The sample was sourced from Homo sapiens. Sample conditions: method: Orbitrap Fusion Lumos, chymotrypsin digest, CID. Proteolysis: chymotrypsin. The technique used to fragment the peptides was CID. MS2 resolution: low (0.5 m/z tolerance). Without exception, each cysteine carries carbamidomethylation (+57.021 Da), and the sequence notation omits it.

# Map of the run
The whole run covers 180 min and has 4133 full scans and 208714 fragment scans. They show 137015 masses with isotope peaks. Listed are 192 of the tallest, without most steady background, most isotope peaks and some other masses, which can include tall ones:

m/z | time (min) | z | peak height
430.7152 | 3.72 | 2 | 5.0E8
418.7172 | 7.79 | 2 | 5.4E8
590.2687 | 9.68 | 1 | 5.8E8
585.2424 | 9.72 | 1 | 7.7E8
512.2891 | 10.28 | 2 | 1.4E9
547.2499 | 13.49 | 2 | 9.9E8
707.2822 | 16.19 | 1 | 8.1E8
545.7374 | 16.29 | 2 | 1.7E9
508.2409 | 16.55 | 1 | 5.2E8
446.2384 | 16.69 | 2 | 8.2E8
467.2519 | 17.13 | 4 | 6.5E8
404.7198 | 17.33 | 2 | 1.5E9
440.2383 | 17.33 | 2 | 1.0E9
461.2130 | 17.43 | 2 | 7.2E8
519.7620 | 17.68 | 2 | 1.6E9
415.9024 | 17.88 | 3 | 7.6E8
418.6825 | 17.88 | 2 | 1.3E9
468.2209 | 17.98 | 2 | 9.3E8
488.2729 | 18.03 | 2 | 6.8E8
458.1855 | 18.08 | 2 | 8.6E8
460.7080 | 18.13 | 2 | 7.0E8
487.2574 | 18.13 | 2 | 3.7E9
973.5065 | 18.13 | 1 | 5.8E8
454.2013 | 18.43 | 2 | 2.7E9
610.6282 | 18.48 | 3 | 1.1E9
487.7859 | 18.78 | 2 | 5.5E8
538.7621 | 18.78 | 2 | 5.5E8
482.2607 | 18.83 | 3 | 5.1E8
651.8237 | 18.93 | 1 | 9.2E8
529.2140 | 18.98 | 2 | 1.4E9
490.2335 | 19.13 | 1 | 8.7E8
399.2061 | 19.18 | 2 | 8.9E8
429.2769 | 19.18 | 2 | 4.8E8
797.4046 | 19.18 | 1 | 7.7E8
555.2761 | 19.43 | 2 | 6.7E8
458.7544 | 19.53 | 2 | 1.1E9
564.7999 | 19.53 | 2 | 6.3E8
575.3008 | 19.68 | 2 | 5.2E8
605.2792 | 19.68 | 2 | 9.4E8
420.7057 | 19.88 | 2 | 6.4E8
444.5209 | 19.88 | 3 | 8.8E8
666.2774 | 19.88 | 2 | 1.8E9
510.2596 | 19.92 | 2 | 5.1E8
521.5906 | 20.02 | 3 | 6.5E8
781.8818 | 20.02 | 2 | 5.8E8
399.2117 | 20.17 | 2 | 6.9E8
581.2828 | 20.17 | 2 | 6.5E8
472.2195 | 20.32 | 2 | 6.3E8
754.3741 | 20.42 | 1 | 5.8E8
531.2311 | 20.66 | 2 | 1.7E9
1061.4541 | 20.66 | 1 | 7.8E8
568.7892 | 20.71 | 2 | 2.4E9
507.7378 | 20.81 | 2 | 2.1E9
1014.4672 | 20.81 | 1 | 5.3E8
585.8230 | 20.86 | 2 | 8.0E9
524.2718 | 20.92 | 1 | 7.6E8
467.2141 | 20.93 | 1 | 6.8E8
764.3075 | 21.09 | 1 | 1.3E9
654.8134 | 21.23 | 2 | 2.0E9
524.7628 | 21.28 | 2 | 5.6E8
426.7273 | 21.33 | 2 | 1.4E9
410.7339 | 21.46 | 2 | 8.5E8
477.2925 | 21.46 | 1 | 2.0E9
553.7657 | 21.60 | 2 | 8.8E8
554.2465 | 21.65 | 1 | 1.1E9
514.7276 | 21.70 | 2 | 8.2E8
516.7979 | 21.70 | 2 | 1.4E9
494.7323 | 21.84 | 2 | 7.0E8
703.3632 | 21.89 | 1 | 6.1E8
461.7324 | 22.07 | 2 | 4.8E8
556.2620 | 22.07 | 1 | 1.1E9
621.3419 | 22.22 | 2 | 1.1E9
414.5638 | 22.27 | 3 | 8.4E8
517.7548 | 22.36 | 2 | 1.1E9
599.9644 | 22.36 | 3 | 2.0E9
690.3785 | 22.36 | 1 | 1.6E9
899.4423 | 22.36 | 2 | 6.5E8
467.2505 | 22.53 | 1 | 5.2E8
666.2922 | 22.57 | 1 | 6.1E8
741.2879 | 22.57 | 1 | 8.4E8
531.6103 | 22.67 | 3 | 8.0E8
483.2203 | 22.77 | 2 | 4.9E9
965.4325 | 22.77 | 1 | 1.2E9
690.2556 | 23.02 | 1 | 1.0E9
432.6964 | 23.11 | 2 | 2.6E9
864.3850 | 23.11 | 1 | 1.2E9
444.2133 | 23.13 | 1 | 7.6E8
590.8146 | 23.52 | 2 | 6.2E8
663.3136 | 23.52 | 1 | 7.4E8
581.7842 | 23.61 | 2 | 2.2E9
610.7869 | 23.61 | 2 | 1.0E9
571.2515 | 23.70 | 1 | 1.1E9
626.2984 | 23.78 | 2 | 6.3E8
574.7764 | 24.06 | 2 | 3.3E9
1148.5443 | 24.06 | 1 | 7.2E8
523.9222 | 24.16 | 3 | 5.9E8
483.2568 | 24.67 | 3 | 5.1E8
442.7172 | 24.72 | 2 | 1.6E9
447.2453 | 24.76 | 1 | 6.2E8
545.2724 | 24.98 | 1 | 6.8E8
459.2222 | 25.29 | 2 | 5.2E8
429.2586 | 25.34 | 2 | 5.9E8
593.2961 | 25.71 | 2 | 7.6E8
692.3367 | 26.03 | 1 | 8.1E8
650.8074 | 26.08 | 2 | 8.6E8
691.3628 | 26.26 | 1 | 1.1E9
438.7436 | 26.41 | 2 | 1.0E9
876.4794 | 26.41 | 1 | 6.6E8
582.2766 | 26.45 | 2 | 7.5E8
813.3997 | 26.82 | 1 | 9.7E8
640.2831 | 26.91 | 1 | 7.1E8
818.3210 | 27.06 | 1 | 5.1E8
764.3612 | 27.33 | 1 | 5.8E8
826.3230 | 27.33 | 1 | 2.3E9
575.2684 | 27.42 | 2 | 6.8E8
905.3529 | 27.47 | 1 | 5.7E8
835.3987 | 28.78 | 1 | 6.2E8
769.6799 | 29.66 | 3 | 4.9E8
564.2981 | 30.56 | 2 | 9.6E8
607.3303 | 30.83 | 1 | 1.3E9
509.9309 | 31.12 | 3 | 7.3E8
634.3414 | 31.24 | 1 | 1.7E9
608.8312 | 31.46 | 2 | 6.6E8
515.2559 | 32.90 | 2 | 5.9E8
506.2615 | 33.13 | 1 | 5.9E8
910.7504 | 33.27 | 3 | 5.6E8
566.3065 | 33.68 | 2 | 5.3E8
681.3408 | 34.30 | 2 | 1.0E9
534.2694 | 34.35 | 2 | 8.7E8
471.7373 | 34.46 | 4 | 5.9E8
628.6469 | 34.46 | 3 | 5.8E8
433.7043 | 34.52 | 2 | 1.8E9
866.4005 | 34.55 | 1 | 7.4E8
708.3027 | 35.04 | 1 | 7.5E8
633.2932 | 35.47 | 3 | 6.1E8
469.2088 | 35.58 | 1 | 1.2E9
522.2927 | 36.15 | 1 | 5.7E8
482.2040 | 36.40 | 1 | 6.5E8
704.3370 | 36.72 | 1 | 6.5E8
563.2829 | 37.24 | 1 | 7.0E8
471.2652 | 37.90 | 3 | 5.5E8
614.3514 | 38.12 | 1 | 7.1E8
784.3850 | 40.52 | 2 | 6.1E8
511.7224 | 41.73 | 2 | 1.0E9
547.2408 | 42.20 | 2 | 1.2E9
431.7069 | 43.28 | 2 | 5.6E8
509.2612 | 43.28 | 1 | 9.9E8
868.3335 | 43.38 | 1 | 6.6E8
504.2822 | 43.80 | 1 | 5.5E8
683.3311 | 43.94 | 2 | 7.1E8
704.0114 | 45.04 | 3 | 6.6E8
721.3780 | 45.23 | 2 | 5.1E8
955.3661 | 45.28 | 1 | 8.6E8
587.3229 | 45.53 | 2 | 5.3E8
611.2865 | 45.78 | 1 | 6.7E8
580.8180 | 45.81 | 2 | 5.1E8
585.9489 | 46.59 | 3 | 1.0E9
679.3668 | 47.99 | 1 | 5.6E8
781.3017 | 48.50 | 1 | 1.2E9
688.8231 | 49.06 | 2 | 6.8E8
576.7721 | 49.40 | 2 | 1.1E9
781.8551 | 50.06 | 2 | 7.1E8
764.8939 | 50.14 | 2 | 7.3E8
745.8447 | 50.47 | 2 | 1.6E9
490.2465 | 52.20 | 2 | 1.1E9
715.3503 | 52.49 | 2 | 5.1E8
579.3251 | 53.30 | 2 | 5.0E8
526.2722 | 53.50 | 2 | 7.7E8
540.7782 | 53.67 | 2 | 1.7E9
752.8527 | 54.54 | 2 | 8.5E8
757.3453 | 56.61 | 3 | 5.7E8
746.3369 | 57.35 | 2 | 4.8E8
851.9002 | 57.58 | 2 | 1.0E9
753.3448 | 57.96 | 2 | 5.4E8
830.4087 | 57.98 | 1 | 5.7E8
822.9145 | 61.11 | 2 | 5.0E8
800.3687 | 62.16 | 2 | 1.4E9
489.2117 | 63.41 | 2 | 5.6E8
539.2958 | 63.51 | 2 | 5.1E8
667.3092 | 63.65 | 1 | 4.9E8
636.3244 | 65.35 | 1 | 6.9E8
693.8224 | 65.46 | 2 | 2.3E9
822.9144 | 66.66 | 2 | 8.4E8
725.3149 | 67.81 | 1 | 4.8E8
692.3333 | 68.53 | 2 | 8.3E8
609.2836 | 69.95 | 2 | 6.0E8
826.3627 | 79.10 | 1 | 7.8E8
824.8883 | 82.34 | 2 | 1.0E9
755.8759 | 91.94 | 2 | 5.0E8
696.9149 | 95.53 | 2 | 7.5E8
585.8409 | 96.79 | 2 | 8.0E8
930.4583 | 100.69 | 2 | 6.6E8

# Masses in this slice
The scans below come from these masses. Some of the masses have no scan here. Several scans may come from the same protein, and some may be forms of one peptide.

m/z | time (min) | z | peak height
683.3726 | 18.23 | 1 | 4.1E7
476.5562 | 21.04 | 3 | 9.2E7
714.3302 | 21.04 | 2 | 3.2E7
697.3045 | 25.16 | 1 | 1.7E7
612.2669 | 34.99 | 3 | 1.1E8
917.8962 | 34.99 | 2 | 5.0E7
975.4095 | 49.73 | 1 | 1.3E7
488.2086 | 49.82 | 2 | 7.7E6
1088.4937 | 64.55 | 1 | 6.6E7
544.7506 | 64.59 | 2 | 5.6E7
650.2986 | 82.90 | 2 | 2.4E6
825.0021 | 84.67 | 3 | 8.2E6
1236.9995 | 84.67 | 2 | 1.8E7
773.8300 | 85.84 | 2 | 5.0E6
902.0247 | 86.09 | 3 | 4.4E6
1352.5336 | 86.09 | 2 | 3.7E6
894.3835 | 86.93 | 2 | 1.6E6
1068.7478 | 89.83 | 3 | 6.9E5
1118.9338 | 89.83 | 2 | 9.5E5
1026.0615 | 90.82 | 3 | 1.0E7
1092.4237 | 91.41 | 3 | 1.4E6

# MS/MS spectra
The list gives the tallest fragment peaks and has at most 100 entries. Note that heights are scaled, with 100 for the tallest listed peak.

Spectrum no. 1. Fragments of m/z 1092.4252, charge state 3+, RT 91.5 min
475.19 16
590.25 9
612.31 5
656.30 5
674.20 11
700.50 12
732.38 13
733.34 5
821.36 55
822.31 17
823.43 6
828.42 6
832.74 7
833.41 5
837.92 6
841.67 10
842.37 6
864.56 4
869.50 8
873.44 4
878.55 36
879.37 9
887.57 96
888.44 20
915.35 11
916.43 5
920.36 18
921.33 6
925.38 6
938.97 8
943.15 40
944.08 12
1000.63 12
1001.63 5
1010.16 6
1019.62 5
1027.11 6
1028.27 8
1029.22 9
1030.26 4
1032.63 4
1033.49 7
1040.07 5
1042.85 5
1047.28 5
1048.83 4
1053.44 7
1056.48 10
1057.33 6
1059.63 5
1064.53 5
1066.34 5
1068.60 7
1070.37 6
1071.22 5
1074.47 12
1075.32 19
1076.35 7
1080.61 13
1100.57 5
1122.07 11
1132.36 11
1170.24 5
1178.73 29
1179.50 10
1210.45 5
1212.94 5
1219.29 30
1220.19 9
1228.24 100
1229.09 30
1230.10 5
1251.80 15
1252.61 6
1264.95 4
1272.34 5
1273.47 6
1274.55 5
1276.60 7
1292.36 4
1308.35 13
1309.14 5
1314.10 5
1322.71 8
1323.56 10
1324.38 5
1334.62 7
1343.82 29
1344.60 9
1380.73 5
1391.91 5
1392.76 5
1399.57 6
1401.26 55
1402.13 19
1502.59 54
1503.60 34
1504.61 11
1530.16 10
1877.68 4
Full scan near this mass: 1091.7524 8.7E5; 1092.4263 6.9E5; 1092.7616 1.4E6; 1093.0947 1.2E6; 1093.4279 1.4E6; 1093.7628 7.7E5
Putative peptide: HCECSPGSCGPGLDCVPEGDALVCADPCQA
ID confidence: confident, 99%
Labelled peaks:
y4 475.19
y5 590.25
b5 674.20
b13^2 700.50
y7 821.36
y7 M+1 822.31
b15^2 837.92
b16-18^2 878.55
b16^2 887.57
b8 915.35
b8 M+1 916.43
y8 920.36
y8 M+1 921.33
b18^2 1000.63
b19^2 1029.22
y9 1033.49
a9 1047.28
b9 1075.32
b9 M+1 1076.35
b21^2 1122.07
b10 1132.36
b22^2 1178.73
b23^2 1228.24
y12 1276.60
b24^2 1308.35
b25^2 1343.82
b13 1399.57
b26^2 1401.26
y14 1502.59
y14 M+1 1503.60

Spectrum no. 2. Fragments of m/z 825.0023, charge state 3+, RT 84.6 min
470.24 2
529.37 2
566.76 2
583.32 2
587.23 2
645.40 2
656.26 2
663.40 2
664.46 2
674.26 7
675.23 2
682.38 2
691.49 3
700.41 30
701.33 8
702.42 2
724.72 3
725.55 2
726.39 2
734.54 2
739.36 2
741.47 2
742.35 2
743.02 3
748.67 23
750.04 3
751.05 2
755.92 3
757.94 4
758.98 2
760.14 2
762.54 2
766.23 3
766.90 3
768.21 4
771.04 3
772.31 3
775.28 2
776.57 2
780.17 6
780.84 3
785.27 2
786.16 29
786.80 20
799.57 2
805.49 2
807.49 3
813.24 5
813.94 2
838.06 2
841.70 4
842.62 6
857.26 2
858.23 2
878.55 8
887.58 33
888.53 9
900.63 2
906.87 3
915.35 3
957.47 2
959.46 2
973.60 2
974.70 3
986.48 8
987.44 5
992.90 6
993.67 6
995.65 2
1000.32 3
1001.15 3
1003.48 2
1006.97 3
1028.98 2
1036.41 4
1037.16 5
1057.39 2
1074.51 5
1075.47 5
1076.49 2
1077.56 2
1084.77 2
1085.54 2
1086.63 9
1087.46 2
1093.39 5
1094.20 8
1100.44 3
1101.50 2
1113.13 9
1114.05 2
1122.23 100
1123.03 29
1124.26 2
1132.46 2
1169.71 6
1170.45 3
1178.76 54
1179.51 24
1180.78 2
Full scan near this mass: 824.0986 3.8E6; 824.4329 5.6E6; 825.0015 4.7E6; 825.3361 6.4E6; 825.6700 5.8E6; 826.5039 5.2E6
Against scan 1, this peptide measures about 802.27 Da lighter. Shared peaks include that scan's b5, b8, b10, b16^2, b21^2 and b22^2.
Putative peptide: HCECSPGSCGPGLDCVPEGDALV
ID confidence: confident, 99%
Labelled peaks:
b4 587.23
b5 674.26
b5 M+1 675.23
y7 or b13^2 700.41
b16^2 887.58
b8 915.35
y10 1074.51
b20^2 1086.63
b21-18^2 1113.13
b21^2 1122.23
b10 1132.46
b22^2 1178.76

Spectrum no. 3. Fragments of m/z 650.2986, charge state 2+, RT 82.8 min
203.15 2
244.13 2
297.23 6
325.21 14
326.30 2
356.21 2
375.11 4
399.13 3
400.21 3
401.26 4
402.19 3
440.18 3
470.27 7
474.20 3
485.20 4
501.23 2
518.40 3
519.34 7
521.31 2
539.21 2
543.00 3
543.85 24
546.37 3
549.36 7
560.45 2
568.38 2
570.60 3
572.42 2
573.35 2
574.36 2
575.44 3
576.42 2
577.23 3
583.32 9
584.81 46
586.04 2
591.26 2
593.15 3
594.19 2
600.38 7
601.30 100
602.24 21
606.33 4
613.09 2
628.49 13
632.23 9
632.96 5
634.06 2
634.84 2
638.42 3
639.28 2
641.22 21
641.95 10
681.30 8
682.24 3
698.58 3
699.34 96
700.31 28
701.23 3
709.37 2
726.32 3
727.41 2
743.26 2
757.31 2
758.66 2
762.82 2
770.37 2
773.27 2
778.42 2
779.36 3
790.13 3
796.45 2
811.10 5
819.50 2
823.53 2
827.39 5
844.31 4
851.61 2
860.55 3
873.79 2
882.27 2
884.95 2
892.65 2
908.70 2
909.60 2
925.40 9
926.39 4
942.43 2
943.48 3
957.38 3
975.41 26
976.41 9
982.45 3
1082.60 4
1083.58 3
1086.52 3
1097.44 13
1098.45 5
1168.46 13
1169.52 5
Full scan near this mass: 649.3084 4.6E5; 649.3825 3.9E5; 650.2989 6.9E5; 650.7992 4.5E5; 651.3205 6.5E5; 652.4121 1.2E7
Putative peptide: GPGLDCVPEGDAL
ID confidence: confident, 99%
Labelled peaks:
y2 203.15
a4 297.23
b4 325.21
y4 375.11
b5 440.18
y6-18 583.32
b6 600.38
y6 601.30
y6 M+1 602.24
p-18^2 641.22
b7-18 681.30
b7-18 M+1 682.24
b7 699.34
y7 700.31
y7 M+1 701.23
b8 796.45
b9 925.40
b9 M+1 926.39
y9-18 957.38
y9 975.41
y9 M+1 976.41
b10 982.45
b11 1097.44
b11 M+1 1098.45
b12 1168.46
b12 M+1 1169.52

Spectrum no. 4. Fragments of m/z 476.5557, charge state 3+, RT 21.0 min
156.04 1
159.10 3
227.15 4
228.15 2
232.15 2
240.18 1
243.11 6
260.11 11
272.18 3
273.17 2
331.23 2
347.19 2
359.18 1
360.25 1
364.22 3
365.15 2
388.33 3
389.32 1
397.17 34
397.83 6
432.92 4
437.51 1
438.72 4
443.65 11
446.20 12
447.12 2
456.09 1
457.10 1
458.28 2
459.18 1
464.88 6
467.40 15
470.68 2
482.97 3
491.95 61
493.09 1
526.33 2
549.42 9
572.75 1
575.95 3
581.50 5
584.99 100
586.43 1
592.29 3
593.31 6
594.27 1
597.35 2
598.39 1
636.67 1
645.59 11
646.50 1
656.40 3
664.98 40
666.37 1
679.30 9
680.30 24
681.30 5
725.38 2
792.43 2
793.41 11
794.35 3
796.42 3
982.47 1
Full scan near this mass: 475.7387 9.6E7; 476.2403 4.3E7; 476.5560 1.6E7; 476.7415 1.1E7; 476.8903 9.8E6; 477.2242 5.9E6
Putative peptide: VCADPCQAHRTL
ID confidence: confident, 99%
Labelled peaks:
b2 260.11
y7^2 or y11^3 443.65
b4 446.20
b4 M+1 447.12
y8^2 491.95
y9^2 549.42
y10-18^2 575.95
y10^2 584.99
y11^2 664.98
y6 725.38

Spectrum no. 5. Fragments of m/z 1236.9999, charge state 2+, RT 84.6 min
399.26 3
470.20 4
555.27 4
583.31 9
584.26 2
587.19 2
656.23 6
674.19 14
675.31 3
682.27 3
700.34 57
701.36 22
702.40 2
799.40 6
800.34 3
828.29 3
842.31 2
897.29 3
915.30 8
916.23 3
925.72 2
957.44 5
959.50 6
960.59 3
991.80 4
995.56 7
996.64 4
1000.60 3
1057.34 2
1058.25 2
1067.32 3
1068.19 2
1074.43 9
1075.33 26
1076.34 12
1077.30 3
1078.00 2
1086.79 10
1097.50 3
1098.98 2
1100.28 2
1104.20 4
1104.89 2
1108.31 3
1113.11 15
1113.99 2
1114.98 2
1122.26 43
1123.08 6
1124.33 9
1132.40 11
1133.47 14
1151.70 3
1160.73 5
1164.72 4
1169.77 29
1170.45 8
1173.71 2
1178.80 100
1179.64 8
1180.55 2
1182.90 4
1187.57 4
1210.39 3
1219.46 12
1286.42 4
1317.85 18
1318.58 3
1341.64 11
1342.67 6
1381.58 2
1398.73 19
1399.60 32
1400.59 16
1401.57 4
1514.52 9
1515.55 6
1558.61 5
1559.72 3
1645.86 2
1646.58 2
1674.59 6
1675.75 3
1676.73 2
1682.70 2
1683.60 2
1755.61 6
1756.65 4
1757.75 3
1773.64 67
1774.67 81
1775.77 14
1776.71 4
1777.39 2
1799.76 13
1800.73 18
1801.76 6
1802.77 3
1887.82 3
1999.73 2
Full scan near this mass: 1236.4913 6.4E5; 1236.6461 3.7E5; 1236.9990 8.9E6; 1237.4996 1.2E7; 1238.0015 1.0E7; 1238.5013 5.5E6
Same neutral mass as scan 2, in a different charge state and at about the same time. Recurring here: that scan's b4, b5, b8, b10, b21^2, b22^2 and y10.
Putative peptide: HCECSPGSCGPGLDCVPEGDALV
ID confidence: confident, 99%
Labelled peaks:
b4 587.19
b5-18 656.23
b5 674.19
b5 M+1 675.31
y7-18 682.27
y7 700.34
y7 M+1 701.36
y8 799.40
b7 828.29
b8-18 897.29
b8 915.30
b8 M+1 916.23
y9 959.50
y9 M+1 960.59
b9-18 1057.34
y10 1074.43
b9 1075.33
b9 M+1 1076.34
b21-18^2 1113.11
b21^2 1122.26
b10 1132.40
b22^2 1178.80
y11 1187.57
b12 1286.42
y13 1341.64
y13 M+1 1342.67
b13-18 1381.58
y14 1398.73
b13 1399.60
b13 M+1 1400.59
b14 1514.52
b14 M+1 1515.55
y15 1558.61
y15 M+1 1559.72
b15 1674.59
b15 M+1 1675.75
b16-18 1755.61
b16-18 M+1 1756.65
b16 1773.64
b16 M+1 1774.67
y18 1799.76
y18 M+1 1800.73
b18 1999.73

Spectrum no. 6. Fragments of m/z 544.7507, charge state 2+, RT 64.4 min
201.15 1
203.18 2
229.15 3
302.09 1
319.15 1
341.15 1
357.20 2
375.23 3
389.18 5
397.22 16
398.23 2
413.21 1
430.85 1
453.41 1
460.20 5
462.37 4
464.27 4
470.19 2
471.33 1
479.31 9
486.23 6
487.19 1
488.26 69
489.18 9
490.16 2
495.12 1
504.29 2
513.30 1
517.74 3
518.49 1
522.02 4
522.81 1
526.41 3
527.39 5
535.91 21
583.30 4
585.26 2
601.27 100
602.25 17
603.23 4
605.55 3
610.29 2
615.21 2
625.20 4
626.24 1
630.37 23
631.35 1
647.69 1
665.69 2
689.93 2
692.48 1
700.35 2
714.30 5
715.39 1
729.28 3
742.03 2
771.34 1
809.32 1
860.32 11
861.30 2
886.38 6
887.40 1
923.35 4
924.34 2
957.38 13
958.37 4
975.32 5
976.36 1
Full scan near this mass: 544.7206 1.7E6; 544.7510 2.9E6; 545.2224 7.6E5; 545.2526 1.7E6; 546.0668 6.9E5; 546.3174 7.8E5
Relative to scan 3, the neutral mass is about 211.10 Da lighter. Recurring here: scan 3's y4, y6 and y9. Moved by the same mass: that scan's b5 to 229.15 (b2 here), b6 to 389.18 (b3 here), b7 to 488.26 (b4 here), b9 to 714.30 (b6 here), b11 to 886.38 (b8 here).
Putative peptide: LDCVPEGDAL
ID confidence: confident, 99%
Labelled peaks:
b2 229.15
y4 375.23
b3 389.18
a4 460.20
y5-18 486.23
y5-18 M+1 487.19
b4 488.26
b4 M+1 489.18
p-18^2 535.91
y6-18 583.30
y6 601.27
y6 M+1 602.25
b6 714.30
b6 M+1 715.39
y8 860.32
y8 M+1 861.30
b8 886.38
b8 M+1 887.40
b9 957.38
b9 M+1 958.37
y9 975.32
y9 M+1 976.36

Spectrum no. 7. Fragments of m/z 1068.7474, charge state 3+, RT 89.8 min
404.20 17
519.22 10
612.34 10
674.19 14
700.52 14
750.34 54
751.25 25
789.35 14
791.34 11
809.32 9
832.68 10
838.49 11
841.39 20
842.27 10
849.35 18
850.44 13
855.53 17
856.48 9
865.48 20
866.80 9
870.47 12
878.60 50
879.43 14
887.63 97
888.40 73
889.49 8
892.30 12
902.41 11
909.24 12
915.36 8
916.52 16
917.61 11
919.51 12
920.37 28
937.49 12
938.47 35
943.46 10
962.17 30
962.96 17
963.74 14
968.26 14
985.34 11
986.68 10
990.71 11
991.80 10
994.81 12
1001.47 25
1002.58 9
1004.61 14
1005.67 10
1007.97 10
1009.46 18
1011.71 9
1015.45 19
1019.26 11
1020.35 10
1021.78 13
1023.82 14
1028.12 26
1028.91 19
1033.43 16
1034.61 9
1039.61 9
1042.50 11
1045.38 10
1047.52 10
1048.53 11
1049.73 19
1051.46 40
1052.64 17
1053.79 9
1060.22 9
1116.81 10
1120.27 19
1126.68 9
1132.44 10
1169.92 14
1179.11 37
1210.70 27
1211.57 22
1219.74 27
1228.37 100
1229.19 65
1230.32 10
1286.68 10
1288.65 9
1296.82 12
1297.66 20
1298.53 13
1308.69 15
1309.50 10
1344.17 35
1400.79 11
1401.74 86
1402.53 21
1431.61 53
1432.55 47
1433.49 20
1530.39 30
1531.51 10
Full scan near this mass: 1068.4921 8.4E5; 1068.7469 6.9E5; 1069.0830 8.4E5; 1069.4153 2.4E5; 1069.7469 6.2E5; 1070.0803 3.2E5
Against scan 1, this peptide measures about 71.03 Da lighter. Shared peaks include that scan's b16^2, b23^2 and b26^2. Shifted by that mass: scan 1's y7 to 750.34 (y6 here), y9 to 962.17 (y8 here), y14 to 1431.61 (y13 here).
Putative peptide: HCECSPGSCGPGLDCVPEGDALVCADPCQ
ID confidence: confident, 99%
Labelled peaks:
y6 750.34
y6 M+1 751.25
b16^2 887.63
y8 962.17
y9 1033.43
y9 M+1 1034.61
b23^2 1228.37
b26^2 1400.79
y13 1431.61
y13 M+1 1432.55
y14 1530.39
y14 M+1 1531.51

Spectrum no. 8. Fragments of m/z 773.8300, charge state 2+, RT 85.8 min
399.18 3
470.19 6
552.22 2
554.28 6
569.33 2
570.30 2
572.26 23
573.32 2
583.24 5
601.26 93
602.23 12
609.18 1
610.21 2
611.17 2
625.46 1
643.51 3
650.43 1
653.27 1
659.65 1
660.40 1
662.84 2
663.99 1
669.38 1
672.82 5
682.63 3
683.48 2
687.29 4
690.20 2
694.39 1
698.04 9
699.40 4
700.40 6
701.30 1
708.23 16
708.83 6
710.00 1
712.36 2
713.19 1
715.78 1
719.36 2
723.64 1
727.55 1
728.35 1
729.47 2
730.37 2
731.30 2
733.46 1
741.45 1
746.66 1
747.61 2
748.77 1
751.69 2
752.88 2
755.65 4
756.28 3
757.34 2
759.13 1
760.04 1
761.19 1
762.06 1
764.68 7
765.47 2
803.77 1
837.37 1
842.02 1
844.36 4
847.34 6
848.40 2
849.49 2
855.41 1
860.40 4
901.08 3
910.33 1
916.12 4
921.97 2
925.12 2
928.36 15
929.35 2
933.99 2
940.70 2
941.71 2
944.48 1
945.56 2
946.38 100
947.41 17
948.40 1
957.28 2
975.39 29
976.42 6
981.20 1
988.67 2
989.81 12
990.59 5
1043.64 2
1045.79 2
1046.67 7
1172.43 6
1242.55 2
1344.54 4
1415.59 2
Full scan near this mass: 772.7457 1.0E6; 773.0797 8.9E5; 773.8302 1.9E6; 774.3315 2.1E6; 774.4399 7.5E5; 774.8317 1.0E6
Compared with scan 3, this peptide measures about 247.06 Da heavier. Shared peaks include scan 3's y6, y7 and y9. Moved by the same mass: scan 3's b4 to 572.26 (b6 here), b5 to 687.29 (b7 here), b6 to 847.34 (b8 here), b7 to 946.38 (b9 here), b9 to 1172.43 (b11 here).
Putative peptide: SCGPGLDCVPEGDAL
ID confidence: confident, 99%
Labelled peaks:
b6-18 554.28
b6 572.26
b6 M+1 573.32
y6-18 583.24
y6 601.26
y6 M+1 602.23
b7 687.29
y7 700.40
y7 M+1 701.30
b8 847.34
b8 M+1 848.40
y8 860.40
b9-18 928.36
b9-18 M+1 929.35
b9 946.38
b9 M+1 947.41
y9 975.39
y9 M+1 976.42
b11 1172.43
b13 1344.54

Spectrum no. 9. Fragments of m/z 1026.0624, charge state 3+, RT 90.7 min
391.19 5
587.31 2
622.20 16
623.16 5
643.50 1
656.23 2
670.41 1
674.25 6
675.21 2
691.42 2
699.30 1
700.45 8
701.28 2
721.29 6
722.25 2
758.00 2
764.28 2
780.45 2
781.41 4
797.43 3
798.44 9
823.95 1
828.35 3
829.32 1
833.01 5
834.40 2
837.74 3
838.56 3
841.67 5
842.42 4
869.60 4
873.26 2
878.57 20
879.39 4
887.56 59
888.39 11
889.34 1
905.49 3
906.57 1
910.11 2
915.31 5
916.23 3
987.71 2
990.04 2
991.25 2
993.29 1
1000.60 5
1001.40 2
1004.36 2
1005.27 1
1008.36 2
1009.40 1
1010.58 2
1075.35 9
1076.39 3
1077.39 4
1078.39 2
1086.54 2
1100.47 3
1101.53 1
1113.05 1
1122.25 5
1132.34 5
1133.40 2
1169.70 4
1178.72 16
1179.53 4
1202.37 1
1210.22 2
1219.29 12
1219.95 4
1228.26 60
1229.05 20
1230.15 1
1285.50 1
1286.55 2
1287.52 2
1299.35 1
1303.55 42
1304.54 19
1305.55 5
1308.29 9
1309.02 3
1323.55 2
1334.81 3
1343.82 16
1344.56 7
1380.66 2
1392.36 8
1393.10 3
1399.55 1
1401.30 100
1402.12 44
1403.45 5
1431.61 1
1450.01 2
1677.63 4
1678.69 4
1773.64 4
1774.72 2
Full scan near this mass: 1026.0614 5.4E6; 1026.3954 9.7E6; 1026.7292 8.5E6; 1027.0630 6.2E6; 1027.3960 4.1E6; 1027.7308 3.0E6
Relative to scan 7, this peptide measures about 128.05 Da lighter. The peaks in common include scan 7's b16^2 and b23^2. Moved by the same mass: scan 7's y6 to 622.20 (y5 here), y8 to 834.40 (y7 here), y9 to 905.49 (y8 here), y13 to 1303.55 (y12 here).
Putative peptide: HCECSPGSCGPGLDCVPEGDALVCADPC
ID confidence: confident, 99%
Labelled peaks:
y3 391.19
y5 622.20
y5 M+1 623.16
b5 674.25
b5 M+1 675.21
b13^2 700.45
y6 721.29
y6 M+1 722.25
b14^2 758.00
b7 828.35
b7 M+1 829.32
y7 834.40
b15^2 837.74
b16-18^2 878.57
b16^2 887.56
y8 905.49
y8 M+1 906.57
b8 915.31
b8 M+1 916.23
b18^2 1000.60
b9 1075.35
b9 M+1 1076.39
y10 1077.39
y10 M+1 1078.39
b20^2 1086.54
b10 1132.34
b10 M+1 1133.40
b22^2 1178.72
b23-18^2 1219.29
b23^2 1228.26
y12 1303.55
y12 M+1 1304.54
b24^2 1308.29
b25^2 1343.82
b26-18^2 1392.36
b26^2 1401.30
y15 1677.63
y15 M+1 1678.69
b16 1773.64
b16 M+1 1774.72

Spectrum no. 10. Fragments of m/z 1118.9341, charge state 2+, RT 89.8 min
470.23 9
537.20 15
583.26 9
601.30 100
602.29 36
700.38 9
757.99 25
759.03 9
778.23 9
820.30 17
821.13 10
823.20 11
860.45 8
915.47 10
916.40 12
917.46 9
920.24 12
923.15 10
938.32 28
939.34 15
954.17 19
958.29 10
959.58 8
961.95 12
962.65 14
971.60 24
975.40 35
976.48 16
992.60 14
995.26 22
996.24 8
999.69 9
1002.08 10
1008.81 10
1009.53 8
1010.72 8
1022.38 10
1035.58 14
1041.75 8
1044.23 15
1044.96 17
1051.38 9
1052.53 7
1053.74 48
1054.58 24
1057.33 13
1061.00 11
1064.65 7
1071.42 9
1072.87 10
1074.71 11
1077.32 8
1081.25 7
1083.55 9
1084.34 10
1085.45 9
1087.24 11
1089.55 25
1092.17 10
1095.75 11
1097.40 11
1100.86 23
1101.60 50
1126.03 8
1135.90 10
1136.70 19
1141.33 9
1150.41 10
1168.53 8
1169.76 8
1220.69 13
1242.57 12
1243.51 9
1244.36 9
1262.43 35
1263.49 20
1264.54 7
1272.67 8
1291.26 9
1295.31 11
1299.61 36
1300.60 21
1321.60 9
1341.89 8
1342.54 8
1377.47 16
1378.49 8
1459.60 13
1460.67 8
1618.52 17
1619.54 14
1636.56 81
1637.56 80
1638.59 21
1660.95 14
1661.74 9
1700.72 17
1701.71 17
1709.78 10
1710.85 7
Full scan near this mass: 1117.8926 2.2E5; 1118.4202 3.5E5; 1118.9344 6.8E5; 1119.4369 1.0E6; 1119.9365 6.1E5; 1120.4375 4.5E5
Against scan 8, this peptide measures about 690.21 Da heavier. Shared peaks include scan 8's y6, y7, y8 and y9. Shifted by that mass: that scan's b6 to 1262.43 (b12 here), b7 to 1377.47 (b13 here), b9 to 1636.56 (b15 here).
Putative peptide: CECSPGSCGPGLDCVPEGDAL
ID confidence: fairly confident, 90%
Labelled peaks:
b4 537.20
y6-18 583.26
y6 601.30
y6 M+1 602.29
y7 700.38
b7 778.23
y8 860.45
b8-18 920.24
b8 938.32
b8 M+1 939.34
y9 975.40
y9 M+1 976.48
b9 995.26
b9 M+1 996.24
y12 1242.57
y12 M+1 1243.51
b12-18 1244.36
b12 1262.43
b12 M+1 1263.49
y13 1299.61
y13 M+1 1300.60
b13 1377.47
b13 M+1 1378.49
y14 1459.60
y14 M+1 1460.67
b15-18 1618.52
b15-18 M+1 1619.54
b15 1636.56
b15 M+1 1637.56
y17 1700.72
y17 M+1 1701.71

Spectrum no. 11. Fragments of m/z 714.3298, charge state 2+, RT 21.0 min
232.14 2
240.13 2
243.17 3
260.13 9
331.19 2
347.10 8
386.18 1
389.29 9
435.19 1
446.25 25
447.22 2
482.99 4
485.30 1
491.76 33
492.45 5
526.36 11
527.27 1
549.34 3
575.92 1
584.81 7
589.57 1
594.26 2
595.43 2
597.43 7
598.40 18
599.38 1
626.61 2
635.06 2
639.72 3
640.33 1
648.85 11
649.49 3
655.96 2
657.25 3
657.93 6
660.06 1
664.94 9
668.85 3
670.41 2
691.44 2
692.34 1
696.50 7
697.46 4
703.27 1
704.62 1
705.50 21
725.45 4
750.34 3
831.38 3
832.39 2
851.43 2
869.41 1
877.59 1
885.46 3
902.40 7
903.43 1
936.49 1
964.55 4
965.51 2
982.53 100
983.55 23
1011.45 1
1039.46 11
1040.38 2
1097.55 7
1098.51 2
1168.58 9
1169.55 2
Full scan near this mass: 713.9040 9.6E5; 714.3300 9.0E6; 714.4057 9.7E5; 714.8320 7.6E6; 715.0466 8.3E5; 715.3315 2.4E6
The same neutral mass as scan 4, at another charge and at about the same time. Recurring here: that scan's b2, b4, y6, y8^2, y9^2, y10^2 and y11^2.
Putative peptide: VCADPCQAHRTL
ID confidence: confident, 99%
Labelled peaks:
b2 260.13
b3 331.19
y3 389.29
b4 446.25
b4 M+1 447.22
y8^2 491.76
y4 526.36
y4 M+1 527.27
y9^2 549.34
y10^2 584.81
y5 597.43
b10^2 598.40
b11^2 648.85
y11^2 664.94
b6 703.27
p-18^2 705.50
y6 725.45
b7 831.38
b7 M+1 832.39
b8 902.40
b8 M+1 903.43
y8-18 964.55
y8 982.53
y8 M+1 983.55
b9 1039.46
b9 M+1 1040.38
y9 1097.55
y9 M+1 1098.51
y10 1168.58
y10 M+1 1169.55

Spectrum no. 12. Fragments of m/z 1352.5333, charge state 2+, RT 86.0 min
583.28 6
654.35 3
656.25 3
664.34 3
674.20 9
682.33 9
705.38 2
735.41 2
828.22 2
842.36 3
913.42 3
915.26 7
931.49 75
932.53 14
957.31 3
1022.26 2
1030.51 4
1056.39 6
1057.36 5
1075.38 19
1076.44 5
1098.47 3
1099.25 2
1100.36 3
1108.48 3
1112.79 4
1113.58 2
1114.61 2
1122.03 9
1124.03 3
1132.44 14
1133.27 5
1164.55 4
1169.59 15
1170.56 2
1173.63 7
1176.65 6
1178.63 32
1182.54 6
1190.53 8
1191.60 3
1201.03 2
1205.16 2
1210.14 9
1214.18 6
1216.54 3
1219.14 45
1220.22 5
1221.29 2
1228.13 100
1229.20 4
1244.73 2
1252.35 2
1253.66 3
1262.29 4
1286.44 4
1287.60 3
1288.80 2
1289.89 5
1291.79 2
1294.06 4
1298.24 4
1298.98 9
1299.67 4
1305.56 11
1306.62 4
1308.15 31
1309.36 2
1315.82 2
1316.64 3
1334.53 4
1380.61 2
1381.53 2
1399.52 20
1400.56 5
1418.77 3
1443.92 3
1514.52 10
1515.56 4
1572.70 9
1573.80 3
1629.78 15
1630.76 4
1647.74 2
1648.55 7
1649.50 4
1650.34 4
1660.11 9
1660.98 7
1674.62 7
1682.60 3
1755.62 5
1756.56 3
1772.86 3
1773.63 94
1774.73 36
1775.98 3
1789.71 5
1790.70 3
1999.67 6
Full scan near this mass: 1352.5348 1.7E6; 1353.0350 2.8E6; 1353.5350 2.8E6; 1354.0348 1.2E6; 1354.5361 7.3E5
Against scan 5, the neutral mass is about 231.07 Da heavier. The peaks in common include that scan's b12, b13, b14, b15, b16, b18, b21^2 and b22^2. Shifted by that mass: scan 5's y7 to 931.49 (y9 here), y8 to 1030.51 (y10 here), y9 to 1190.53 (y11 here), y10 to 1305.56 (y12 here), y11 to 1418.77 (y13 here).
Putative peptide: HCECSPGSCGPGLDCVPEGDALVCA
ID confidence: confident, 99%
Labelled peaks:
b5-18 656.25
b5 674.20
y7 705.38
b7 828.22
y9-18 913.42
b8 915.26
y9 931.49
y9 M+1 932.53
y10 1030.51
b9 1075.38
b9 M+1 1076.44
b21^2 1122.03
b10 1132.44
b10 M+1 1133.27
b22-18^2 1169.59
b22^2 1178.63
y11 1190.53
y11 M+1 1191.60
b23-18^2 1219.14
b23^2 1228.13
b12 1286.44
b24-18^2 1298.98
y12 1305.56
y12 M+1 1306.62
b24^2 1308.15
b13-18 1381.53
b13 1399.52
y13 1418.77
b14 1514.52
b14 M+1 1515.56
y15 1572.70
y15 M+1 1573.80
y16 1629.78
y16 M+1 1630.76
b15 1674.62
b16-18 1755.62
b16-18 M+1 1756.56
b16 1773.63
b16 M+1 1774.73
y17 1789.71
y17 M+1 1790.70
b18 1999.67

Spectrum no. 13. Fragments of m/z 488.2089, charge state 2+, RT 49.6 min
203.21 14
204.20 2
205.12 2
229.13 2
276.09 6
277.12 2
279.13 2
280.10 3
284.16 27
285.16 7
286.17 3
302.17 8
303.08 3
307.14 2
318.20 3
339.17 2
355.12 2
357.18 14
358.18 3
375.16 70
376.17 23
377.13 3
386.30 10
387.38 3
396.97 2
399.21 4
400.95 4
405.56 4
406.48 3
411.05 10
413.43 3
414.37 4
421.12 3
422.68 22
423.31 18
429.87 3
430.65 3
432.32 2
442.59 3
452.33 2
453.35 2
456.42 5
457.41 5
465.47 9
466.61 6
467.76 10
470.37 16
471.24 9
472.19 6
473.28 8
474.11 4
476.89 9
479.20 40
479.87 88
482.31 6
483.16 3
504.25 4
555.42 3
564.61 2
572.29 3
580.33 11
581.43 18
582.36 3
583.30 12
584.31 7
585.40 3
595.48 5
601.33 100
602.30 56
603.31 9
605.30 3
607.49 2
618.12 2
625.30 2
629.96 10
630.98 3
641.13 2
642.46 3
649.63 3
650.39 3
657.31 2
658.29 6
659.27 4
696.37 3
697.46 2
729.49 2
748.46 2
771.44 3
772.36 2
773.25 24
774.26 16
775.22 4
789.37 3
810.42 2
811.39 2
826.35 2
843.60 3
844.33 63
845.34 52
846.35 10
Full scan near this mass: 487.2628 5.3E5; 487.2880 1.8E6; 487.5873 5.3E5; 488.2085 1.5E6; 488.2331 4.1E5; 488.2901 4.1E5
Against scan 6, the neutral mass is about 113.08 Da lighter. Shared peaks include scan 6's y6. Moved by the same mass: scan 6's b3 to 276.09 (b2 here), b8 to 773.25 (b7 here), b9 to 844.33 (b8 here).
Putative peptide: DCVPEGDAL
ID confidence: confident, 98%
Labelled peaks:
y2 203.21
b2 276.09
y3 318.20
b3-18 or y4-18 357.18
b3 or y4 375.16
p-18^2 479.20
y5 504.25
y6-18 or b5-18 583.30
y6 601.33
b6 658.29
b7 773.25
b8-18 826.35
b8 844.33

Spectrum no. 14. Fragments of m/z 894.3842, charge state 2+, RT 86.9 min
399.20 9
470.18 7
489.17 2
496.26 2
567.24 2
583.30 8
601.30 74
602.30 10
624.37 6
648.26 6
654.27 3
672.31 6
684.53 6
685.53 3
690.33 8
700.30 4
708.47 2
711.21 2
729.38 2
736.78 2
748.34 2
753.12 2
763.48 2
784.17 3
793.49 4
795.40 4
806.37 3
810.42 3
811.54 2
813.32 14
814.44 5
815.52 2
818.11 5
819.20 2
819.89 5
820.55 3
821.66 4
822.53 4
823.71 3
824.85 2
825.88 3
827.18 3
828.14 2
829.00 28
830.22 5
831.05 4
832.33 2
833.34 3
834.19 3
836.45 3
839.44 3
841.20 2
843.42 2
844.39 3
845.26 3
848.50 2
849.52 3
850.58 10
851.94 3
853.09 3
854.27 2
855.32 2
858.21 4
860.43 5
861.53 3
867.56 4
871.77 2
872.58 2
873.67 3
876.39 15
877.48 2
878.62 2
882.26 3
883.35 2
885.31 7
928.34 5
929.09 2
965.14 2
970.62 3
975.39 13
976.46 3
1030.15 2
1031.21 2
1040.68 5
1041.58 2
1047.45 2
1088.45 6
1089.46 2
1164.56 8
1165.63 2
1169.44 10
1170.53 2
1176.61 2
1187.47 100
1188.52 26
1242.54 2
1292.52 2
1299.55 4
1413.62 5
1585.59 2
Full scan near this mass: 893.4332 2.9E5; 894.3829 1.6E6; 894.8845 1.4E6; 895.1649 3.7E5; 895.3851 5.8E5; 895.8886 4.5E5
Relative to scan 8, the neutral mass is about 241.11 Da heavier. The peaks in common include that scan's y6, y8 and y9. Moved by the same mass: that scan's b6 to 813.32 (b9 here), b7 to 928.34 (b10 here), b9 to 1187.47 (b12 here), b11 to 1413.62 (b14 here), b13 to 1585.59 (b16 here).
Putative peptide: SPGSCGPGLDCVPEGDAL
ID confidence: confident, 99%
Labelled peaks:
b5 489.17
y6-18 583.30
y6 601.30
y6 M+1 602.30
a8 672.31
b9-18 795.40
b9 813.32
b9 M+1 814.44
y8 860.43
y8 M+1 861.53
b10 928.34
y9 975.39
y9 M+1 976.46
b12-18 1169.44
b12-18 M+1 1170.53
b12 1187.47
b12 M+1 1188.52
y12 1242.54
y13 1299.55
b14 1413.62
b16 1585.59

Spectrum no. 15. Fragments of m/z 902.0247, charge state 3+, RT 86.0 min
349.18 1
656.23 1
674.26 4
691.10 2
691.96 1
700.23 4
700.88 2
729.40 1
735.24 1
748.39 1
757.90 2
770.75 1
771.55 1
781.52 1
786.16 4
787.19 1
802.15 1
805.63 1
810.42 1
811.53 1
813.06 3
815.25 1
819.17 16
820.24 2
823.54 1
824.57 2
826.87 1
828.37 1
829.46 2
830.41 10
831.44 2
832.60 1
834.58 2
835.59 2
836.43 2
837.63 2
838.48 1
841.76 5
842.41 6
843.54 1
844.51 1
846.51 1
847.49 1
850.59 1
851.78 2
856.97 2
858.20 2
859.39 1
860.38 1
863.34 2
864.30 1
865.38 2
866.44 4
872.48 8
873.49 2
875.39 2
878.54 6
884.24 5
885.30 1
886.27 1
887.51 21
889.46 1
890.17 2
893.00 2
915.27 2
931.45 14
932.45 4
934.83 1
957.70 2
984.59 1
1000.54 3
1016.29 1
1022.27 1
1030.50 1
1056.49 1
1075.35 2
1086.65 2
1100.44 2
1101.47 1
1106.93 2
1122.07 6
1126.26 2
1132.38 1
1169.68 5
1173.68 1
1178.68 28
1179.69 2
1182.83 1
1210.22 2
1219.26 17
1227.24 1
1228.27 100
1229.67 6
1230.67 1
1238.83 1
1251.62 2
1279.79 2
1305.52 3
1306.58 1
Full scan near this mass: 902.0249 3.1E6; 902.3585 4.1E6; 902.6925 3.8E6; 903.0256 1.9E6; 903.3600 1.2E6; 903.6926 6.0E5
The same neutral mass as scan 12, in a different charge state and at about the same time. Shared peaks include that scan's b5, b9, b21^2, b22^2, b23^2, y9 and y12.
Putative peptide: HCECSPGSCGPGLDCVPEGDALVCA
ID confidence: confident, 99%
Labelled peaks:
b5 674.26
b13^2 700.23
b16-18^2 878.54
b16^2 887.51
y9 931.45
y9 M+1 932.45
b18^2 1000.54
b9 1075.35
b21^2 1122.07
b22-18^2 1169.68
b22^2 1178.68
b23-18^2 1219.26
b23^2 1228.27
y12 1305.52
y12 M+1 1306.58

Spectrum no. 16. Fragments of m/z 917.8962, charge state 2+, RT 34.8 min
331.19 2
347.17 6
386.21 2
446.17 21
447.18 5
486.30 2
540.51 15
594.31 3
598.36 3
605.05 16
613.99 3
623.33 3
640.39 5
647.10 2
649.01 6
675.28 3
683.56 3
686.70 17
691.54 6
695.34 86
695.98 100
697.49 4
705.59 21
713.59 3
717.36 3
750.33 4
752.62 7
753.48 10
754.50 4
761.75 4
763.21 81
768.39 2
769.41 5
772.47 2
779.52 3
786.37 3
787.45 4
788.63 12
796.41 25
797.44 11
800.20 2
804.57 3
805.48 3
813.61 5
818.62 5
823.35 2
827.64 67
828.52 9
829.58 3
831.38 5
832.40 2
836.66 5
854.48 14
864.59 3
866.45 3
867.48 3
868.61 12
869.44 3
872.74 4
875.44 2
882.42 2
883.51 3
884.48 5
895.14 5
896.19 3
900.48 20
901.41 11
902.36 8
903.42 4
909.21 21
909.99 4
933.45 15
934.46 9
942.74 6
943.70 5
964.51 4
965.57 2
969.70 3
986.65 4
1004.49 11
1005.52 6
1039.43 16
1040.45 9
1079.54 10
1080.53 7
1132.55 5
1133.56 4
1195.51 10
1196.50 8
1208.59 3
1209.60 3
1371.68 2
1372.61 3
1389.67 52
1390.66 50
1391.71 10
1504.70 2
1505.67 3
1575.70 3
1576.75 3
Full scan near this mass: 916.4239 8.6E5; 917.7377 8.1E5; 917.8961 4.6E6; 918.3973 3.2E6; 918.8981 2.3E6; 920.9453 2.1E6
Against scan 4, the neutral mass is about 407.13 Da heavier. Shared peaks include that scan's b4. Shifted by that mass, divided by the ion's charge: scan 4's y6 to 1132.55 (y9 here), y8^2 to 695.34 (y11^2 here), y10^2 to 788.63 (y13^2 here), y11^2 to 868.61 (y14^2 here).
Putative peptide: VCADPCQAHRTLDEY
ID confidence: confident, 99%
Labelled peaks:
b3 331.19
b4 446.17
b4 M+1 447.18
y5 640.39
a6 675.28
y11^2 695.34
b12^2 705.59
b13^2 763.21
y13^2 788.63
y6 796.41
y6 M+1 797.44
b14^2 827.64
b7 831.38
b7 M+1 832.40
y14^2 868.61
p-18^2 909.21
y7 933.45
y7 M+1 934.46
y8 1004.49
y8 M+1 1005.52
b9 1039.43
b9 M+1 1040.45
y9 1132.55
y9 M+1 1133.56
b10 1195.51
b10 M+1 1196.50
y11-18 1371.68
y11-17 1372.61
y11 1389.67
y11 M+1 1390.66
y12 1504.70
y12 M+1 1505.67
y13 1575.70
y13 M+1 1576.75

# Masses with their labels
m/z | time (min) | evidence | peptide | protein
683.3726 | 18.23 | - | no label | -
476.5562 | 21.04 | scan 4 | VCADPCQAHRTL | UMOD
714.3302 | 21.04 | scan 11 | VCADPCQAHRTL | UMOD
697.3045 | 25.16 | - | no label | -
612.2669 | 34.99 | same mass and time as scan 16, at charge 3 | VCADPCQAHRTLDEY | UMOD
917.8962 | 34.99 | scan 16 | VCADPCQAHRTLDEY | UMOD
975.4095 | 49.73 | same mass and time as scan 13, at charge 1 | DCVPEGDAL | UMOD
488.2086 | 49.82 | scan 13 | DCVPEGDAL | UMOD
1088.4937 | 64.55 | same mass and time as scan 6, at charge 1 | LDCVPEGDAL | UMOD
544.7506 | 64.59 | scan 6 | LDCVPEGDAL | UMOD
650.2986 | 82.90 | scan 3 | GPGLDCVPEGDAL | UMOD
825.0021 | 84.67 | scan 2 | HCECSPGSCGPGLDCVPEGDALV | UMOD
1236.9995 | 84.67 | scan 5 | HCECSPGSCGPGLDCVPEGDALV | UMOD
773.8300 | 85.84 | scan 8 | SCGPGLDCVPEGDAL | UMOD
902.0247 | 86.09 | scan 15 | HCECSPGSCGPGLDCVPEGDALVCA | UMOD
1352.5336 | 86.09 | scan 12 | HCECSPGSCGPGLDCVPEGDALVCA | UMOD
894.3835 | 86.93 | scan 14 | SPGSCGPGLDCVPEGDAL | UMOD
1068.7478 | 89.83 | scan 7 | HCECSPGSCGPGLDCVPEGDALVCADPCQ | UMOD
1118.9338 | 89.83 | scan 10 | CECSPGSCGPGLDCVPEGDAL | UMOD
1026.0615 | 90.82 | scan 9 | HCECSPGSCGPGLDCVPEGDALVCADPC | UMOD
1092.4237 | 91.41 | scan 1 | HCECSPGSCGPGLDCVPEGDALVCADPCQA | UMOD

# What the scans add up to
- Scans 1, 2, 3, 4, 5, 6, 7, 8, 9, 10, 11, 12, 13, 14, 15 and 16: 13 peptides of Uromodulin (UMOD, P07911). These scans cover residues 147-183 of its 640 residues.